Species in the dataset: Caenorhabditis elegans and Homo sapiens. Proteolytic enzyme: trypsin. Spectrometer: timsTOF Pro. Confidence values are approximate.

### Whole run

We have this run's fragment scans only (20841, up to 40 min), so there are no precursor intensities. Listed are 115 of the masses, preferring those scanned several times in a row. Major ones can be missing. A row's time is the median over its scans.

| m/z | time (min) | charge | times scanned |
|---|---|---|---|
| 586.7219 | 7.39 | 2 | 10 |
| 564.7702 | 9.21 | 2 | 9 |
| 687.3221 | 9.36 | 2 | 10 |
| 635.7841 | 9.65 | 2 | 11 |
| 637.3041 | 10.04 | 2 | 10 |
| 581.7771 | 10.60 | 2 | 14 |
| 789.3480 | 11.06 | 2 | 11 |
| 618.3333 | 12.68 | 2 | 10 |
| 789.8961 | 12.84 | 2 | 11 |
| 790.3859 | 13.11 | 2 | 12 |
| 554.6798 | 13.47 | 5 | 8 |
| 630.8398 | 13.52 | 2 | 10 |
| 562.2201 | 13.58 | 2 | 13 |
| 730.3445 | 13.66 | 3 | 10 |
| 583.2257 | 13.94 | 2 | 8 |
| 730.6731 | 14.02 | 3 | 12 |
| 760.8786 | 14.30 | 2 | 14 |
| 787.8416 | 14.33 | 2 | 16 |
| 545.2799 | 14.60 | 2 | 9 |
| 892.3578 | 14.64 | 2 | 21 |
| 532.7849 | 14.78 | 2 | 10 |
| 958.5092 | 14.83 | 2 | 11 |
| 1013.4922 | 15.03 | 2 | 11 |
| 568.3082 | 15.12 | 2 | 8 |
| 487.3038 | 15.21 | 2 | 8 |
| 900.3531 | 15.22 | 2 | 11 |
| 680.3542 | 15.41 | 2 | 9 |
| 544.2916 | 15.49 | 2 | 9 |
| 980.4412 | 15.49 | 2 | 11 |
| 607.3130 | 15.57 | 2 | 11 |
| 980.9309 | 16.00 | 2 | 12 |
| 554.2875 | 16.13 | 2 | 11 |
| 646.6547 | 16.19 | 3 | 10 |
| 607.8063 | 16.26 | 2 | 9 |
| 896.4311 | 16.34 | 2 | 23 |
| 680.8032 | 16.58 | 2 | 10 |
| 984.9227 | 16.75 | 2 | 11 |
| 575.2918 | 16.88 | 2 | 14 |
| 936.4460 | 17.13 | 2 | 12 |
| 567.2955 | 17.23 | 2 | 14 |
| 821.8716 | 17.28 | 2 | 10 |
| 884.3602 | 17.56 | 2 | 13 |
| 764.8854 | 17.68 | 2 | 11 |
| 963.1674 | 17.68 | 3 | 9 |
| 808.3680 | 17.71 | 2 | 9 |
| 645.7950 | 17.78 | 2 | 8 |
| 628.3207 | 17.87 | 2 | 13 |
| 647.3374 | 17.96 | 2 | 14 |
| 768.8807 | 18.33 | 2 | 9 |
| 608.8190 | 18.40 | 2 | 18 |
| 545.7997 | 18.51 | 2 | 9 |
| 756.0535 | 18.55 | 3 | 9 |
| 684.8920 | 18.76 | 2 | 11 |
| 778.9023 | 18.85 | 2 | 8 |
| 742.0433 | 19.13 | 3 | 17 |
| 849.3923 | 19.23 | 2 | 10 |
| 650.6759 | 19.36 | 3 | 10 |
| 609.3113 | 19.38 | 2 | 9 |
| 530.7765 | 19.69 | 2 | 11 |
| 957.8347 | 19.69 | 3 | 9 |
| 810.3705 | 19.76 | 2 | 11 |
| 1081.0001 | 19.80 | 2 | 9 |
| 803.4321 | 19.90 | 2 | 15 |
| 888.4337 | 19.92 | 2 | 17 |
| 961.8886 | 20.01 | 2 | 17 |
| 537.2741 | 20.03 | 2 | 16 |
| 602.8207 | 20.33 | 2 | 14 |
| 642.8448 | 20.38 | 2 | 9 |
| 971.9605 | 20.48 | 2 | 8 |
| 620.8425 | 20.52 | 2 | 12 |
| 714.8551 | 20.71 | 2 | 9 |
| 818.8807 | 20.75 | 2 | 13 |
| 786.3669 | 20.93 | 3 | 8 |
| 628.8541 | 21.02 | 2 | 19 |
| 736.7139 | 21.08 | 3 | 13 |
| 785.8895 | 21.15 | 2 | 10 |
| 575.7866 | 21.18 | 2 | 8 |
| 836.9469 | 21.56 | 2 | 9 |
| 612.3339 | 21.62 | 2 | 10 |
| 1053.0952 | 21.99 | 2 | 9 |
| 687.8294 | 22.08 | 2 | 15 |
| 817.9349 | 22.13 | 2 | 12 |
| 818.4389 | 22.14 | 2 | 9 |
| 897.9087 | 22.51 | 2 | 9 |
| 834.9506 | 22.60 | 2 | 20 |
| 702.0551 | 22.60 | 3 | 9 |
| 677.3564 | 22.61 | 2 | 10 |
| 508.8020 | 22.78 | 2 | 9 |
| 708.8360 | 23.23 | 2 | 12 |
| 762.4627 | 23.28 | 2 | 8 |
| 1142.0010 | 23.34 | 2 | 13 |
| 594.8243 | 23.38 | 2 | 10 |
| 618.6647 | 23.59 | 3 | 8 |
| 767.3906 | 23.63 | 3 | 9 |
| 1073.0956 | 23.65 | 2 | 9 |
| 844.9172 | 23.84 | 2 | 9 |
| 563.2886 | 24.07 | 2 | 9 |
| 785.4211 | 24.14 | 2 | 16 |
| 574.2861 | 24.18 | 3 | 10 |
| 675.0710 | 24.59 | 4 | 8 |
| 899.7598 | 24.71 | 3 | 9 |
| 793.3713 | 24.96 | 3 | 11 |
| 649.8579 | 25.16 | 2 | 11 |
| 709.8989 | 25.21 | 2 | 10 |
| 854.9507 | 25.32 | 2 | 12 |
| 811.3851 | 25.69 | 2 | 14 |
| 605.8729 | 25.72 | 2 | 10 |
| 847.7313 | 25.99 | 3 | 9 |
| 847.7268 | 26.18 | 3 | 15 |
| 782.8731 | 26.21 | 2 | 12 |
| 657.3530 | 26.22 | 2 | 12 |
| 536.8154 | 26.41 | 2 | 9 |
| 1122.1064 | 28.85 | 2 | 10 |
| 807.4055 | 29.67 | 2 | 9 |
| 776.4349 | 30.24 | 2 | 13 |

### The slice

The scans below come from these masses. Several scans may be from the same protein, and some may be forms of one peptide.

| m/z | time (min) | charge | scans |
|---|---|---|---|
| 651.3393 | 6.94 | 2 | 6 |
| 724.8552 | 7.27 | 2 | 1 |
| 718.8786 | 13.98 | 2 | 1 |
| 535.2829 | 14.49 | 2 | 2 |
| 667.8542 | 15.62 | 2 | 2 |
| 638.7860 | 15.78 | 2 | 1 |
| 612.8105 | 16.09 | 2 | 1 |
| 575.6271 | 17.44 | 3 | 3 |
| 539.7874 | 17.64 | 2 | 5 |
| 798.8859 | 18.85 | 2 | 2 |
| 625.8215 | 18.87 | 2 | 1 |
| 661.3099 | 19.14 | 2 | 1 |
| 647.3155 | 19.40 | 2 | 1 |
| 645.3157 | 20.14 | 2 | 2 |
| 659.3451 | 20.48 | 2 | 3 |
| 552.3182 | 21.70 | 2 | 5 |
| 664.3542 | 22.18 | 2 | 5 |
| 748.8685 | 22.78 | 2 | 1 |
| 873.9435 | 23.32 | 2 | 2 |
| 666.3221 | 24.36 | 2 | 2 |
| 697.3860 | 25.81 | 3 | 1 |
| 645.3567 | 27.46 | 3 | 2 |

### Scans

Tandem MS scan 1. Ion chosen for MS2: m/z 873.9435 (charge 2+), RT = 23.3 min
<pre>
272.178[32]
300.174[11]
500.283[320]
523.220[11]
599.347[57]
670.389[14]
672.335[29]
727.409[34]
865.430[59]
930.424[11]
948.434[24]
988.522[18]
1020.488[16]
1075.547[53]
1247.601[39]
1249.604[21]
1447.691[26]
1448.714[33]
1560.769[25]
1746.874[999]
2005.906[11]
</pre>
Candidates:
* WIGSDLSNFGAVPQQK (prob. 90%)
Fragment annotation:
| m/z | ion |
|---|---|
| 272.178 | a2 |
| 300.174 | b2 |
| 500.283 | y4 |
| 599.347 | y5 |
| 670.389 | y6 |
| 672.335 | b6 |
| 727.409 | y7 |
| 865.430 | precursor-NH3^2+ |
| 988.522 | y9 |
| 1020.488 | b9 |
| 1075.547 | y10 |
| 1247.601 | b12 |
| 1447.691 | y14 |
| 1746.874 | precursor |

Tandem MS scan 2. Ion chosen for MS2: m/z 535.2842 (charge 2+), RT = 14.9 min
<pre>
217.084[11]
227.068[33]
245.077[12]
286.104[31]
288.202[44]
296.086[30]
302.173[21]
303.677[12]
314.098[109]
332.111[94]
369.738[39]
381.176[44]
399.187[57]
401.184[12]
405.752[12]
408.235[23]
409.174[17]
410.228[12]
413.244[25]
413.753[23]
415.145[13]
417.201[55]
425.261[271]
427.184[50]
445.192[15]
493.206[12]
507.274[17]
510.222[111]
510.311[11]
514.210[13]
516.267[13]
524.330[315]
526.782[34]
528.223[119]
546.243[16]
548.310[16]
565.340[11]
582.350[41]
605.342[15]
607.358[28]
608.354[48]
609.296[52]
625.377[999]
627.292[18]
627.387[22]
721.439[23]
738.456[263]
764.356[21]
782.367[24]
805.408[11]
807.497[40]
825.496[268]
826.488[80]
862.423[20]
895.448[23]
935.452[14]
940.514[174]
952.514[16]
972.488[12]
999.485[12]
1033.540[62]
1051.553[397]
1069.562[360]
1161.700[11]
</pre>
Candidates:
* EDSITVHIR (prob. 99%)
Fragment annotation:
| m/z | ion |
|---|---|
| 217.084 | a2 |
| 227.068 | b2-H2O |
| 245.077 | b2 |
| 288.202 | y2 |
| 302.173 | int(SIT) |
| 314.098 | b3-H2O |
| 332.111 | b3 |
| 369.738 | y6^2+ |
| 408.235 | y3-NH3 |
| 413.244 | y7^2+ |
| 425.261 | y3 |
| 427.184 | b4-H2O |
| 445.192 | b4 |
| 524.330 | y4 |
| 528.223 | b5-H2O |
| 546.243 | b5 |
| 607.358 | y5-H2O |
| 608.354 | y5-NH3 |
| 625.377 | y5 |
| 627.292 | b6-H2O |
| 721.439 | y6-NH3 |
| 738.456 | y6 |
| 764.356 | b7-H2O |
| 782.367 | b7 |
| 807.497 | y7-H2O |
| 825.496 | y7 |
| 895.448 | b8 |
| 940.514 | y8 |
| 1069.562 | precursor |

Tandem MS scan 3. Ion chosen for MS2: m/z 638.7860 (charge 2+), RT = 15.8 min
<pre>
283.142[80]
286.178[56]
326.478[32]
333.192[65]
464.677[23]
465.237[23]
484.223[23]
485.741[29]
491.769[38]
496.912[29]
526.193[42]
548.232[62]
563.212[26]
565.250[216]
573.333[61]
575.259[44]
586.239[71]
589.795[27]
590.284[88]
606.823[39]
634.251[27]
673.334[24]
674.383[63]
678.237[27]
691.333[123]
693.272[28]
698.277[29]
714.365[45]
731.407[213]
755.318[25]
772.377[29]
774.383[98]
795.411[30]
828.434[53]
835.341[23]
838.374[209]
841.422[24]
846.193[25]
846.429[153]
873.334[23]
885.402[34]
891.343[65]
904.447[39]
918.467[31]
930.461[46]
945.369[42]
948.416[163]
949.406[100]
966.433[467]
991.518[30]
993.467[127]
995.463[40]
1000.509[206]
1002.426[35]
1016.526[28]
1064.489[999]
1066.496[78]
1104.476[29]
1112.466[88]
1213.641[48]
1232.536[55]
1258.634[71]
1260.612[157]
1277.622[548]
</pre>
Candidates:
* FYQM[Oxidation]TGEAWK (prob. 99%)
Fragment annotation:
| m/z | ion |
|---|---|
| 283.142 | a2 |
| 333.192 | y2 |
| 565.250 | y9^2+ |
| 586.239 | b4 |
| 590.284 | y5 |
| 673.334 | y6-H2O |
| 691.333 | y6 |
| 838.374 | y7 |
| 873.334 | b7 |
| 948.416 | y8-H2O |
| 949.406 | y8-NH3 |
| 966.433 | y8 |
| 1112.466 | b9-H2O |

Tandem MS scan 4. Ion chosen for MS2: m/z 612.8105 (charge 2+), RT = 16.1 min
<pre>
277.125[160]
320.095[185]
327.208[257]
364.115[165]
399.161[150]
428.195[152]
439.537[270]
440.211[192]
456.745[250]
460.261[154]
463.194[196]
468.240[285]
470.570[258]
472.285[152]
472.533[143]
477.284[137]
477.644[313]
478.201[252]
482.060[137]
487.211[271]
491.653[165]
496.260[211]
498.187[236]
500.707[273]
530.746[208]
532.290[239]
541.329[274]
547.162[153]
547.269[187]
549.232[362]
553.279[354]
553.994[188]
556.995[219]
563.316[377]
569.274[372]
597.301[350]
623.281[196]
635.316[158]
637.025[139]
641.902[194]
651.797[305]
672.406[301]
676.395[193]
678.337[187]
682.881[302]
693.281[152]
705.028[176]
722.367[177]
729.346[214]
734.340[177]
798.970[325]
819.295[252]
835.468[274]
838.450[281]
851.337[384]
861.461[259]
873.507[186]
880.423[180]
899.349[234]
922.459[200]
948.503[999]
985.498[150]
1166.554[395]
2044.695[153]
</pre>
Candidates:
* LM[Dioxidation]SNALSTVTR (prob. 35%)
Fragment annotation:
| m/z | ion |
|---|---|
| 277.125 | b2 |
| 478.201 | b4 |
| 547.269 | y10-H2O^2+ |
| 549.232 | b5 |
| 563.316 | y5 |
| 676.395 | y6 |
| 948.503 | y9 |

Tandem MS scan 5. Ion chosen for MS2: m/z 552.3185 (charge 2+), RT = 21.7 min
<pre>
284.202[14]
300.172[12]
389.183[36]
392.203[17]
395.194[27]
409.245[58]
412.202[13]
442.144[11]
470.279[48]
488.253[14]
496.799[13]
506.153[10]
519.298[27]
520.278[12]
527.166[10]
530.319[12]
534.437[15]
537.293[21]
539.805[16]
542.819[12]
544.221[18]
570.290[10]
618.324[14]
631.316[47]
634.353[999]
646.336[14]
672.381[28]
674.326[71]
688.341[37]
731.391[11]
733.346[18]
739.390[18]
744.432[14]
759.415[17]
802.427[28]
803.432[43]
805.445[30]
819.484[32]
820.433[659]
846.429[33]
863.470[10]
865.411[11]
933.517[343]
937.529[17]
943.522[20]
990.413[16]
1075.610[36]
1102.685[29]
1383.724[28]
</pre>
Candidates:
* AVIWPQYVK (prob. 99%)
Fragment annotation:
| m/z | ion |
|---|---|
| 284.202 | b3 |
| 300.172 | int(IW) |
| 389.183 | int(PQY) |
| 409.245 | y3 |
| 470.279 | b4 |
| 488.253 | int(PQYV) |
| 520.278 | y4-NH3 |
| 537.293 | y4 |
| 634.353 | y5 |
| 820.433 | y6 |
| 933.517 | y7 |

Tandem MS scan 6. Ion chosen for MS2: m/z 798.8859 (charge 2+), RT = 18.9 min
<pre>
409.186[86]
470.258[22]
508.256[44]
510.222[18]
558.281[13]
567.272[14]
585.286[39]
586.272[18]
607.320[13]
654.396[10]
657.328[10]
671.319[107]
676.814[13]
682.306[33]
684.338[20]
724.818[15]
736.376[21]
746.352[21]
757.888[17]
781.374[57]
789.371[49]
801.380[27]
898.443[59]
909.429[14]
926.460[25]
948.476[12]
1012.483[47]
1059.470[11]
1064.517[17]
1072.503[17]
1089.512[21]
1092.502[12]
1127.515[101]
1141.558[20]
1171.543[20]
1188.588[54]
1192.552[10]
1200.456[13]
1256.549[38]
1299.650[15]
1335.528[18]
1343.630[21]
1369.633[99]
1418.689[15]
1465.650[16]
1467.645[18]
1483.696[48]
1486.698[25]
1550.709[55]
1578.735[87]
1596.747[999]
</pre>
Candidates:
* INLEDNVQYVSM[Oxidation]R (prob. 99%)
Fragment annotation:
| m/z | ion |
|---|---|
| 409.186 | y3 |
| 470.258 | b4 |
| 508.256 | y4 |
| 567.272 | b5-H2O |
| 585.286 | b5 |
| 607.320 | y5-CH4SO |
| 671.319 | y5 |
| 676.814 | y11-NH3^2+ |
| 682.306 | b6-NH3 |
| 781.374 | b7-NH3 |
| 898.443 | y7 |
| 909.429 | b8-NH3 |
| 926.460 | b8 |
| 1012.483 | y8 |
| 1072.503 | b9-NH3 |
| 1089.512 | b9 |
| 1127.515 | y9 |
| 1171.543 | b10-NH3 |
| 1188.588 | b10 |
| 1192.552 | y10-CH4SO |
| 1256.549 | y10 |
| 1369.633 | y11 |
| 1465.650 | y12-H2O |
| 1483.696 | y12 |

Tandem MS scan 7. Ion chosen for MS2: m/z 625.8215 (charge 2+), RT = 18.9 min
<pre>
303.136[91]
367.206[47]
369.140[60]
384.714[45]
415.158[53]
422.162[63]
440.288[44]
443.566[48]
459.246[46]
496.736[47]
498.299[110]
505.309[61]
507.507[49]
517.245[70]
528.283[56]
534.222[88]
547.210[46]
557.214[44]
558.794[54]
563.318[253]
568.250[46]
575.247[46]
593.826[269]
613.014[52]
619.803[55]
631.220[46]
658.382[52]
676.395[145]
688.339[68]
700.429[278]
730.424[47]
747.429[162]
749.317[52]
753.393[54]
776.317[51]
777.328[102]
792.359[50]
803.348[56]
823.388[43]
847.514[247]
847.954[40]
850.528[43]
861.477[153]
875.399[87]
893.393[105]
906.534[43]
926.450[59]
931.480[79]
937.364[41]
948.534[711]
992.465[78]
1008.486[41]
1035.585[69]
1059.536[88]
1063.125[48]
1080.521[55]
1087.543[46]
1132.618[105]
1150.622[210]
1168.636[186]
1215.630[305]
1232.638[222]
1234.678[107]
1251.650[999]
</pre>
Candidates:
* [Acetyl]-LM[Oxidation]SNALSTVTR (prob. 40%)
Fragment annotation:
| m/z | ion |
|---|---|
| 303.136 | b2 |
| 563.318 | y5 |
| 575.247 | b5 |
| 593.826 | precursor-CH4SO^2+ |
| 658.382 | y6-H2O |
| 676.395 | y6 |
| 688.339 | b6 |
| 747.429 | y7 |
| 861.477 | y8 |
| 931.480 | y9-NH3 |

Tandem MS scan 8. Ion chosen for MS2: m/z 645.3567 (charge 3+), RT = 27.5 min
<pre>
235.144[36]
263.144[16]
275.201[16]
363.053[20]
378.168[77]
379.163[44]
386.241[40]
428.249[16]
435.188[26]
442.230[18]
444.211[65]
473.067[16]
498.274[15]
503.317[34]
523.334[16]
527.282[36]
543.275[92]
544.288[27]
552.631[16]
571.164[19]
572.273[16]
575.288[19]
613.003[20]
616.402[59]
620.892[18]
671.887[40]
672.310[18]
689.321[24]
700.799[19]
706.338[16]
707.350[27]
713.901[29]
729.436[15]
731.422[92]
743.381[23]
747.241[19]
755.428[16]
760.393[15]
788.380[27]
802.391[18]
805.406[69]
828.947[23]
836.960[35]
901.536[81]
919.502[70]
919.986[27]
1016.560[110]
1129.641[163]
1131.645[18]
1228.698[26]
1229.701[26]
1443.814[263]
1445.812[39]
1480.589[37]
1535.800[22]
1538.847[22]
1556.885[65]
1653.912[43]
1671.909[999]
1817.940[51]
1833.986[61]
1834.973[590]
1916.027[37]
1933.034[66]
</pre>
Candidates:
* VYDITNVLDGIDLVEKK (prob. 99%)
Fragment annotation:
| m/z | ion |
|---|---|
| 235.144 | a2 |
| 378.168 | b3 |
| 386.241 | y3-H2O |
| 428.249 | int(ITNV) |
| 442.230 | int(NVLD) |
| 444.211 | int(DITN) |
| 503.317 | y4 |
| 616.402 | y5 |
| 671.887 | y12^2+ |
| 706.338 | b6 |
| 731.422 | y6 |
| 788.380 | b7-NH3 |
| 805.406 | b7 |
| 901.536 | y8 |
| 1016.560 | y9 |
| 1129.641 | y10 |
| 1228.698 | y11 |
| 1229.701 | y11 isotope |
| 1443.814 | y13 |
| 1556.885 | y14 |
| 1653.912 | y15-H2O |
| 1671.909 | y15 |
| 1817.940 | y16-NH3 |
| 1834.973 | y16 |

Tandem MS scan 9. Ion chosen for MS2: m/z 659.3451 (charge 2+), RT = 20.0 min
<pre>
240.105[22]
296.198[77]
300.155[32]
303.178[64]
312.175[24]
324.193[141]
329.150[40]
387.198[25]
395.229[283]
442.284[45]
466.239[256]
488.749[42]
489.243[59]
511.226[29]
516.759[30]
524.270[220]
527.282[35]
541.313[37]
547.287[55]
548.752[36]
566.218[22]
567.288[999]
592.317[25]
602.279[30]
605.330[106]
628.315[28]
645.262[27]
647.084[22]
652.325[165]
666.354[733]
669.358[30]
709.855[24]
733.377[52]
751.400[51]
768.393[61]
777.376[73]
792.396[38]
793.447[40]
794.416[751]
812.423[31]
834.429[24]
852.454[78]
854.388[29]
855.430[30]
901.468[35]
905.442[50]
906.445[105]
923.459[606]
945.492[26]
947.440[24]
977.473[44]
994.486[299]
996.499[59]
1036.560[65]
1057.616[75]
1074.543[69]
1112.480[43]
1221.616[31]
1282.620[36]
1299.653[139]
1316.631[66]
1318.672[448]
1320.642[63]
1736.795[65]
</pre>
Candidates:
* [Gln->pyro-Glu]-QLVAEQVTYQR (prob. 99%)
Fragment annotation:
| m/z | ion |
|---|---|
| 296.198 | a3 |
| 300.155 | int(VAE) |
| 303.178 | y2 |
| 324.193 | b3 |
| 395.229 | b4 |
| 466.239 | y3 |
| 488.749 | y8-H2O^2+ |
| 489.243 | y8-NH3^2+ |
| 524.270 | b5 |
| 547.287 | y9^2+ |
| 567.288 | y4 |
| 652.325 | b6 |
| 666.354 | y5 |
| 733.377 | b7-H2O |
| 751.400 | b7 |
| 777.376 | y6-NH3 |
| 794.416 | y6 |
| 834.429 | b8-H2O |
| 852.454 | b8 |
| 905.442 | y7-H2O |
| 906.445 | y7-NH3 |
| 923.459 | y7 |
| 977.473 | y8-NH3 |
| 994.486 | y8 |

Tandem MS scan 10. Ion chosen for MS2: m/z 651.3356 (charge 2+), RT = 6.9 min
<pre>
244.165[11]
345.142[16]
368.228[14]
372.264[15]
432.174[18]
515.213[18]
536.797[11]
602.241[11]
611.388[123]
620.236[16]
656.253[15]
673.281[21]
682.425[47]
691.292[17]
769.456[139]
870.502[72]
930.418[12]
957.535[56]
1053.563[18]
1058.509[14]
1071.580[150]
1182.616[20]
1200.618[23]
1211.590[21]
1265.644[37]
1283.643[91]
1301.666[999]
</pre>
Candidates:
* TENSTSAPAAKPK (prob. 99%)
Fragment annotation:
| m/z | ion |
|---|---|
| 244.165 | y2 |
| 345.142 | b3 |
| 368.228 | int(PAAK) |
| 372.264 | y3 |
| 432.174 | b4 |
| 515.213 | b5-H2O |
| 602.241 | b6-H2O |
| 611.388 | y6 |
| 673.281 | b7-H2O |
| 682.425 | y7 |
| 691.292 | b7 |
| 769.456 | y8 |
| 870.502 | y9 |
| 930.418 | b10 |
| 957.535 | y10 |
| 1053.563 | y11-H2O |
| 1058.509 | b11 |
| 1071.580 | y11 |
| 1182.616 | y12-H2O |
| 1200.618 | y12 |
| 1301.666 | precursor |

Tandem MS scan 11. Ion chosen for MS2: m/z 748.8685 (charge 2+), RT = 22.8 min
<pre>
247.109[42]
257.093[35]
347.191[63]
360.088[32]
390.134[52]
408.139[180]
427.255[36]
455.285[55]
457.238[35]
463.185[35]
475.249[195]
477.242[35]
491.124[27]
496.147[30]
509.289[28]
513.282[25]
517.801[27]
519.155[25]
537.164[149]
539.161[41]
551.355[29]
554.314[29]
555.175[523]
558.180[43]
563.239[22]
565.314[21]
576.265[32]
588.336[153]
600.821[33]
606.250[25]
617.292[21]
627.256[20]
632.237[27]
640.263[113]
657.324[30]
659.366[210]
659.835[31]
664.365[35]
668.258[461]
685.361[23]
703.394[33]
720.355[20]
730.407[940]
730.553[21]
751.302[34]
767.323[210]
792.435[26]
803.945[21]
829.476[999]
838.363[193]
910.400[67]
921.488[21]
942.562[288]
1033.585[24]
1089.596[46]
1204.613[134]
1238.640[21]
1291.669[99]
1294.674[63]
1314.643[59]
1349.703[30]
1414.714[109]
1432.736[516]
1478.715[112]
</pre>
Candidates:
* [Acetyl]-YSDM[Oxidation]IVAAIQAEK (prob. 90%)
Fragment annotation:
| m/z | ion |
|---|---|
| 347.191 | y3 |
| 390.134 | b3-H2O |
| 408.139 | b3 |
| 457.238 | y4-H2O |
| 463.185 | int(SDM[Oxidation]I) |
| 475.249 | y4 |
| 537.164 | b4-H2O |
| 555.175 | b4 |
| 588.336 | y5 |
| 640.263 | a5 |
| 659.366 | y6 |
| 668.258 | b5 |
| 730.407 | y7 |
| 767.323 | b6 |
| 829.476 | y8 |
| 838.363 | b7 |
| 942.562 | y9 |
| 1089.596 | y10 |
| 1204.613 | y11 |

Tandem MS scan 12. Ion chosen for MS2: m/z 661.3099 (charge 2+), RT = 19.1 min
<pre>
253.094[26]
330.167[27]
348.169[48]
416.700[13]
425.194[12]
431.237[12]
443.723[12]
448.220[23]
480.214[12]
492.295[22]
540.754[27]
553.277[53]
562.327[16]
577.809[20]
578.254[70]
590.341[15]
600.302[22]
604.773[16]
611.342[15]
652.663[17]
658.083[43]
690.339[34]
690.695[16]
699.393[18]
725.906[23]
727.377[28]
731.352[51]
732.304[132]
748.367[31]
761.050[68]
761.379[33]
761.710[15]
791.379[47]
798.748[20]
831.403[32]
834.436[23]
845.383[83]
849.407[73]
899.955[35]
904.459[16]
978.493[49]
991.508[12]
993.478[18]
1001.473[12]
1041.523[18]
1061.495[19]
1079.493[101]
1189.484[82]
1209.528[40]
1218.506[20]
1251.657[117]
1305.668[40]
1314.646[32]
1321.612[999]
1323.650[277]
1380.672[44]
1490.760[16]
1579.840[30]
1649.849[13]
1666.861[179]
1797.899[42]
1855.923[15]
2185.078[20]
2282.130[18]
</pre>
Candidates:
* LESFLHDSW[Dioxidation]R (prob. 40%)
Fragment annotation:
| m/z | ion |
|---|---|
| 330.167 | b3 |
| 480.214 | y3 |
| 604.773 | y9^2+ |
| 727.377 | b6 |
| 732.304 | y5 |
| 845.383 | y6 |
| 1061.495 | y8-H2O |
| 1079.493 | y8 |
| 1321.612 | precursor |

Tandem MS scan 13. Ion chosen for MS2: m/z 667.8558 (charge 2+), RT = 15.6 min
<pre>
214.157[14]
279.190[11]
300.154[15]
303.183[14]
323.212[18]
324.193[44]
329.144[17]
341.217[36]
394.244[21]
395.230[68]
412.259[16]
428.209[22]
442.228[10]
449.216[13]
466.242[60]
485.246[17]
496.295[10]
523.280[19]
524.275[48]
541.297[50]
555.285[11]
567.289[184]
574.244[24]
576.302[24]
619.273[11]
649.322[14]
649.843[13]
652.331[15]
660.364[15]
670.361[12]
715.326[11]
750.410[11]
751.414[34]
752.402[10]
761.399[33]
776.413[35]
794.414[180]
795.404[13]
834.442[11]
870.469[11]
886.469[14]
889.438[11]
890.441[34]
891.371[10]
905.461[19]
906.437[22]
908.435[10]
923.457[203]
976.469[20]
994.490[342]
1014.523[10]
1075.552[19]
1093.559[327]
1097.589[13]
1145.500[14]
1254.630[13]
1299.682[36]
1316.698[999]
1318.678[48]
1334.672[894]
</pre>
Against scan 9, this peptide measures about 17.02 Da heavier. Shared peaks include that scan's y2, y3, y4, y6, y7 and y8. Moved by the same mass: scan 9's b3 to 341.217, b4 to 412.259, b5 to 541.297.
Candidates:
* QLVAEQVTYQR (prob. 99%)
Fragment annotation:
| m/z | ion |
|---|---|
| 214.157 | a2 |
| 300.154 | int(VAE) |
| 303.183 | y2 |
| 323.212 | b3-H2O |
| 324.193 | b3-NH3 |
| 329.144 | int(AEQ) |
| 341.217 | b3 |
| 394.244 | b4-H2O |
| 395.230 | b4-NH3 |
| 412.259 | b4 |
| 449.216 | y3-NH3 |
| 466.242 | y3 |
| 523.280 | b5-H2O |
| 524.275 | b5-NH3 |
| 541.297 | b5 |
| 567.289 | y4 |
| 649.322 | y5-NH3 |
| 652.331 | b6-NH3 |
| 750.410 | b7-H2O |
| 776.413 | y6-H2O |
| 794.414 | y6 |
| 905.461 | y7-H2O |
| 906.437 | y7-NH3 |
| 923.457 | y7 |
| 976.469 | y8-H2O |
| 994.490 | y8 |
| 1014.523 | b9-H2O |
| 1075.552 | y9-H2O |
| 1093.559 | y9 |

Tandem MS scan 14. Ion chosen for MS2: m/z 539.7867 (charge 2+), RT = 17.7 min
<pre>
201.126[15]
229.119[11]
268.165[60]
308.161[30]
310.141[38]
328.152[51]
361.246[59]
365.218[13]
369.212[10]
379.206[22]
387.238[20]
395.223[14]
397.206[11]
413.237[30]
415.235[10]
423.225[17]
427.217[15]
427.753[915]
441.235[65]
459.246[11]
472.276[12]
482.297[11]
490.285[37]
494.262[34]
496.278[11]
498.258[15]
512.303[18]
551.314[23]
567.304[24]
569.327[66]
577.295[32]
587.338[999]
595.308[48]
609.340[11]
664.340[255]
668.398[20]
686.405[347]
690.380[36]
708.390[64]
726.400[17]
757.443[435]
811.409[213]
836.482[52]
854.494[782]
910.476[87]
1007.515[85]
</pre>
Candidates: unidentified

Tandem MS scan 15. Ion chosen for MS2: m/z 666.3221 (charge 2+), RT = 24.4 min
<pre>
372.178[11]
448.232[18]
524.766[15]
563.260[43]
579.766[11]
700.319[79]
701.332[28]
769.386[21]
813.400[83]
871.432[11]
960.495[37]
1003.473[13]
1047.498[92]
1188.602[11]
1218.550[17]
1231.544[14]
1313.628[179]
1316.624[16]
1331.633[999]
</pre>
Candidates:
* [Acetyl]-LESFLHDSWR (prob. 80%)
Fragment annotation:
| m/z | ion |
|---|---|
| 372.178 | b3 |
| 448.232 | y3 |
| 563.260 | y4 |
| 700.319 | y5 |
| 769.386 | b6 |
| 813.400 | y6 |
| 1047.498 | y8 |

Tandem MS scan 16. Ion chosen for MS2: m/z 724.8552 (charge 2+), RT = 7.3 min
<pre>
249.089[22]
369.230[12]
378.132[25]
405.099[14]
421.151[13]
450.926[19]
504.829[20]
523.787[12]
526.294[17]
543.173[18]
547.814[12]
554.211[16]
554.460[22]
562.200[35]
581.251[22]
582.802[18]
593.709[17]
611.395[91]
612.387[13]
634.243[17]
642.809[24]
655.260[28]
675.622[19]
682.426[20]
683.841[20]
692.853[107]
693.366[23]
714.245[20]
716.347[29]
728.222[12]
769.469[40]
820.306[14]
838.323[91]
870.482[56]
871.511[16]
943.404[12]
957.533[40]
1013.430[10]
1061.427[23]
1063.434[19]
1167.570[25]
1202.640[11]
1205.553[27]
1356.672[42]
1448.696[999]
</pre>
Compared with scan 10, this peptide measures about 147.04 Da heavier. Shared peaks include that scan's y6, y7, y8 and y10. Shifted by that mass: scan 10's b7 to 838.323 (b8 here), b11 to 1205.553 (b12 here).
Candidates:
* M[Oxidation]TENSTSAPAAKPK (prob. 99%)
Fragment annotation:
| m/z | ion |
|---|---|
| 249.089 | b2 |
| 378.132 | b3 |
| 611.395 | y6 |
| 642.809 | b13-H2O^2+ |
| 682.426 | y7 |
| 692.853 | precursor-CH4SO^2+ |
| 716.347 | precursor-NH3^2+ |
| 769.469 | y8 |
| 820.306 | b8-H2O |
| 838.323 | b8 |
| 957.533 | y10 |
| 1205.553 | b12 |
| 1448.696 | precursor |

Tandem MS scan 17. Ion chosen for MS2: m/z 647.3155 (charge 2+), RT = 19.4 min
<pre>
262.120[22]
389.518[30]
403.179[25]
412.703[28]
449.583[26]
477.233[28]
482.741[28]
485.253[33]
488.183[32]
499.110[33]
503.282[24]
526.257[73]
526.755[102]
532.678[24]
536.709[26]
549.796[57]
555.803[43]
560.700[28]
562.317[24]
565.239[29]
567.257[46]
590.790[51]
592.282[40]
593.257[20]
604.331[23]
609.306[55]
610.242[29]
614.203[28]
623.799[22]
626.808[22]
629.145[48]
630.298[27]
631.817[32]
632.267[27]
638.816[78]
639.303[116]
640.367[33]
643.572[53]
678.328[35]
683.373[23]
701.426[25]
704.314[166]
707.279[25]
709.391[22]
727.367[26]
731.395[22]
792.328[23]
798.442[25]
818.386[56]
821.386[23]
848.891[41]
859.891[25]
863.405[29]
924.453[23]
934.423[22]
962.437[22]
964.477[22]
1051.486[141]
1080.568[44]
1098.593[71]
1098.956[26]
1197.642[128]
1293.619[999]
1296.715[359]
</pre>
Candidates:
* LESFLHDSW[Trp->Kynurenin]R (prob. 35%)
Fragment annotation:
| m/z | ion |
|---|---|
| 412.703 | b7-H2O^2+ |
| 477.233 | b4 |
| 482.741 | y7^2+ |
| 526.257 | y8^2+ |
| 567.257 | y4 |
| 638.816 | precursor-NH3^2+ |
| 704.314 | y5 |
| 727.367 | b6 |
| 964.477 | y7 |
| 1051.486 | y8 |

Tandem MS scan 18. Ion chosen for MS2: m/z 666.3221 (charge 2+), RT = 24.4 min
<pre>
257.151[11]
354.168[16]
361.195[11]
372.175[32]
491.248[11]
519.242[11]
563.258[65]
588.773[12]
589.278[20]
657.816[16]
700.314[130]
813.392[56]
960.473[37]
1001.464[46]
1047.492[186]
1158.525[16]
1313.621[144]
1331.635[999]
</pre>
Candidates:
* [Acetyl]-LESFLHDSWR (prob. 90%)
Fragment annotation:
| m/z | ion |
|---|---|
| 257.151 | a2 |
| 354.168 | b3-H2O |
| 361.195 | y2 |
| 372.175 | b3 |
| 491.248 | a4 |
| 519.242 | b4 |
| 563.258 | y4 |
| 588.773 | y9^2+ |
| 657.816 | precursor-NH3^2+ |
| 700.314 | y5 |
| 813.392 | y6 |
| 960.473 | y7 |
| 1047.492 | y8 |
| 1158.525 | y9-H2O |
| 1331.635 | precursor |

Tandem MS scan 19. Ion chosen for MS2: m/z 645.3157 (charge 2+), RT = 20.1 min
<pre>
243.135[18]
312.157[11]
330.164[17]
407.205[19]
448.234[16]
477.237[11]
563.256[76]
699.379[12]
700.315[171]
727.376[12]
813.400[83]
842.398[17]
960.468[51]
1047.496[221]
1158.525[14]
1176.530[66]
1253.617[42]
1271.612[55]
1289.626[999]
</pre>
Against scan 18, this peptide measures about 42.01 Da lighter. Recurring here: that scan's y4, y5, y6, y7 and y8. Shifted by that mass: scan 18's b3 to 330.164, b4 to 477.237.
Candidates:
* LESFLHDSWR (prob. 99%)
Fragment annotation:
| m/z | ion |
|---|---|
| 243.135 | b2 |
| 312.157 | b3-H2O |
| 330.164 | b3 |
| 407.205 | y6^2+ |
| 448.234 | y3 |
| 477.237 | b4 |
| 563.256 | y4 |
| 699.379 | a6 |
| 700.315 | y5 |
| 727.376 | b6 |
| 813.400 | y6 |
| 842.398 | b7 |
| 960.468 | y7 |
| 1047.496 | y8 |
| 1158.525 | y9-H2O |
| 1176.530 | y9 |
| 1289.626 | precursor |

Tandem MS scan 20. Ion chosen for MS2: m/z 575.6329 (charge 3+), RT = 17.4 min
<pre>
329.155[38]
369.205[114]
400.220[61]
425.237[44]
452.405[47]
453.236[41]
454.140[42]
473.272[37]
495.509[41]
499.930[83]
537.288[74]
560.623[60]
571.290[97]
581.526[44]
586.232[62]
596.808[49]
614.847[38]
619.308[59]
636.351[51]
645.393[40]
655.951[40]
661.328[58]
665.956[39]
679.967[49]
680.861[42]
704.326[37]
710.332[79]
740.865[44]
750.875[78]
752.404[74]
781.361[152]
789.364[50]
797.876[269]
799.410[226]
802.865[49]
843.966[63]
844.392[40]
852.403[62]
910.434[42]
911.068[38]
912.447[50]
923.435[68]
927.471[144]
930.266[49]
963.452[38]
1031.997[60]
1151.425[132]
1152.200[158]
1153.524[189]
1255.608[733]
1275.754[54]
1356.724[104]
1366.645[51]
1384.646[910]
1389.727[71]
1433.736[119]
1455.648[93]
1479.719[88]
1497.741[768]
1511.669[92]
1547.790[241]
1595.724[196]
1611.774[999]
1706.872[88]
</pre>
Against scan 6, this peptide measures about 128.12 Da heavier. Moved by the same mass: scan 6's y9 to 1255.608 (y10 here), y10 to 1384.646 (y11 here), y11 to 1497.741 (y12 here).
Candidates:
* INLEDNVQYVSM[Oxidation]RK (prob. 90%)
Fragment annotation:
| m/z | ion |
|---|---|
| 453.236 | b4-NH3 |
| 537.288 | y4 |
| 619.308 | y10-H2O^2+ |
| 636.351 | y5 |
| 740.865 | y12-NH3^2+ |
| 781.361 | b7-NH3 |
| 797.876 | y13-NH3^2+ |
| 799.410 | y6 |
| 910.434 | y7-NH3 |
| 927.471 | y7 |
| 1255.608 | y10 |
| 1366.645 | y11-H2O |
| 1384.646 | y11 |
| 1433.736 | y12-CH4SO |
| 1479.719 | y12-H2O |
| 1497.741 | y12 |
| 1611.774 | y13 |

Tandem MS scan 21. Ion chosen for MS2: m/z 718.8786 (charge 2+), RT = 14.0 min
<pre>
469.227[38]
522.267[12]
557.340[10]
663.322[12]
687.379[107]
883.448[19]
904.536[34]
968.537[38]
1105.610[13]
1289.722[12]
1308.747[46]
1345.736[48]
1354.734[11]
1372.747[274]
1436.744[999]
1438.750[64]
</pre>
Candidates:
* M[Oxidation]LAHPLHVISM[Oxidation]R (prob. 90%)
Fragment annotation:
| m/z | ion |
|---|---|
| 469.227 | b4 |
| 522.267 | y4 |
| 557.340 | y5-CH4SO |
| 904.536 | y8-CH4SO |
| 968.537 | y8 |
| 1105.610 | y9 |
| 1289.722 | y11 |

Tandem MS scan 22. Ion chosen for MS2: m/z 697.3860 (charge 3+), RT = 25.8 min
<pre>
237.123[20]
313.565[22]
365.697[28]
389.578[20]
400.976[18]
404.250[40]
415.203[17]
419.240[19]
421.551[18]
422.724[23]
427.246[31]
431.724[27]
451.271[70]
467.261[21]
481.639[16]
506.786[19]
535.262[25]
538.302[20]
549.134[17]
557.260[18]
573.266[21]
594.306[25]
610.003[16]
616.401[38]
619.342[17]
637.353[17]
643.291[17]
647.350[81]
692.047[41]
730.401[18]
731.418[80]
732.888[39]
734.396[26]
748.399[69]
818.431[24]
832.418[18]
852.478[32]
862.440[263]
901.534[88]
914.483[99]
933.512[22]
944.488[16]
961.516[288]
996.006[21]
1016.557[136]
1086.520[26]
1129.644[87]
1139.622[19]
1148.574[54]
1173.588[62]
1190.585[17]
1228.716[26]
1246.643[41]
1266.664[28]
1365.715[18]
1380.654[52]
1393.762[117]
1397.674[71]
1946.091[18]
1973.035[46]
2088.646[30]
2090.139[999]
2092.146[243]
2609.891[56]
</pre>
Compared with scan 8, the neutral mass is about 156.09 Da heavier. The peaks in common include scan 8's y5, y8, y9, y10 and y11. Shifted by that mass: scan 8's b6 to 862.440 (b7 here), b7 to 961.516 (b8 here).
Candidates:
* RVYDITNVLDGIDLVEKK (prob. 99%)
Fragment annotation:
| m/z | ion |
|---|---|
| 365.697 | b6-H2O^2+ |
| 404.250 | y3 |
| 419.240 | b3 |
| 431.724 | b7^2+ |
| 451.271 | y8^2+ |
| 616.401 | y5 |
| 647.350 | b5 |
| 748.399 | b6 |
| 862.440 | b7 |
| 901.534 | y8 |
| 933.512 | a8 |
| 944.488 | b8-NH3 |
| 961.516 | b8 |
| 1016.557 | y9 |
| 1129.644 | y10 |
| 1228.716 | y11 |
| 1246.643 | b11 |
| 2090.139 | precursor |

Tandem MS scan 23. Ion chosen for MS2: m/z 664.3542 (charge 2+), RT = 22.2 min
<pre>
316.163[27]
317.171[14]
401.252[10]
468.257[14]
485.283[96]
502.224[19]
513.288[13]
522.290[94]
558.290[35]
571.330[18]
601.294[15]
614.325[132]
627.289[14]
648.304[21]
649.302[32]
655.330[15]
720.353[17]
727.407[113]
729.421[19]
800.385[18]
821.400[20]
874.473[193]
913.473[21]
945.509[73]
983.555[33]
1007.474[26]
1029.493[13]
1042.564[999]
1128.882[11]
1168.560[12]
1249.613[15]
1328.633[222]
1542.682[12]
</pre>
Candidates:
* DAVPAFIEPNVR (prob. 99%)
Fragment annotation:
| m/z | ion |
|---|---|
| 316.163 | int(PAF) |
| 468.257 | y4-NH3 |
| 485.283 | y4 |
| 558.290 | int(PAFIE) |
| 571.330 | y10^2+ |
| 601.294 | b6 |
| 614.325 | y5 |
| 727.407 | y6 |
| 874.473 | y7 |
| 945.509 | y8 |
| 1042.564 | y9 |

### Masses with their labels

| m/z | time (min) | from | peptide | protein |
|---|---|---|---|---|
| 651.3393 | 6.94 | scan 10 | TENSTSAPAAKPK | H1-0 |
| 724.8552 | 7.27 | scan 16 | M[Oxidation]TENSTSAPAAKPK | H1-0 |
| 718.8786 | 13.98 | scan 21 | M[Oxidation]LAHPLHVISM[Oxidation]R | MTCH1 |
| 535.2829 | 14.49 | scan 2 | EDSITVHIR | E2F6 |
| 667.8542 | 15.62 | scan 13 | QLVAEQVTYQR | MCM2 |
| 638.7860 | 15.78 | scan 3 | FYQM[Oxidation]TGEAWK | UBXN8 |
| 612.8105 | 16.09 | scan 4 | LM[Dioxidation]SNALSTVTR (only a guess) | MTCH1, if the peptide is right |
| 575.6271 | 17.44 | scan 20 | INLEDNVQYVSM[Oxidation]RK | E2F6 |
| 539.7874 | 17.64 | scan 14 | not assigned | - |
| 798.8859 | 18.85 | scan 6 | INLEDNVQYVSM[Oxidation]R | E2F6 |
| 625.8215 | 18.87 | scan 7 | [Acetyl]-LM[Oxidation]SNALSTVTR (only a guess) | MTCH1, if the peptide is right |
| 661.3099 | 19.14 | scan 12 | LESFLHDSW[Dioxidation]R (only a guess) | RPL7L1, if the peptide is right |
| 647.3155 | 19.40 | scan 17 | LESFLHDSW[Trp->Kynurenin]R (only a guess) | RPL7L1, if the peptide is right |
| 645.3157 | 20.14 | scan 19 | LESFLHDSWR | RPL7L1 |
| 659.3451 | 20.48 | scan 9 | [Gln->pyro-Glu]-QLVAEQVTYQR | MCM2 |
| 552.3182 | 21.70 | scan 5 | AVIWPQYVK | GHITM |
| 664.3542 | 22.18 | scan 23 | DAVPAFIEPNVR | SFXN4 |
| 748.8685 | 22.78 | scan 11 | [Acetyl]-YSDM[Oxidation]IVAAIQAEK | H1-0 |
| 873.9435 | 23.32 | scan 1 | WIGSDLSNFGAVPQQK | E2F6 |
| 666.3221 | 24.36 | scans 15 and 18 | [Acetyl]-LESFLHDSWR | RPL7L1 |
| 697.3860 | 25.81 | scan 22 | RVYDITNVLDGIDLVEKK | E2F6 |
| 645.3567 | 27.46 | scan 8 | VYDITNVLDGIDLVEKK | E2F6 |

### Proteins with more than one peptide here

- Scans 1, 2, 6, 8, 20 and 22: 6 peptides of Transcription factor E2F6 (E2F6, O75461, Homo sapiens). These scans cover residues 42-55, 102-119, 126-141 and 217-225 of its 281 residues.
- Scans 10, 11 and 16: 3 peptides of Histone H1.0 (H1-0, P07305, Homo sapiens). These scans cover residues 1-14 and 28-40 of its 194 residues.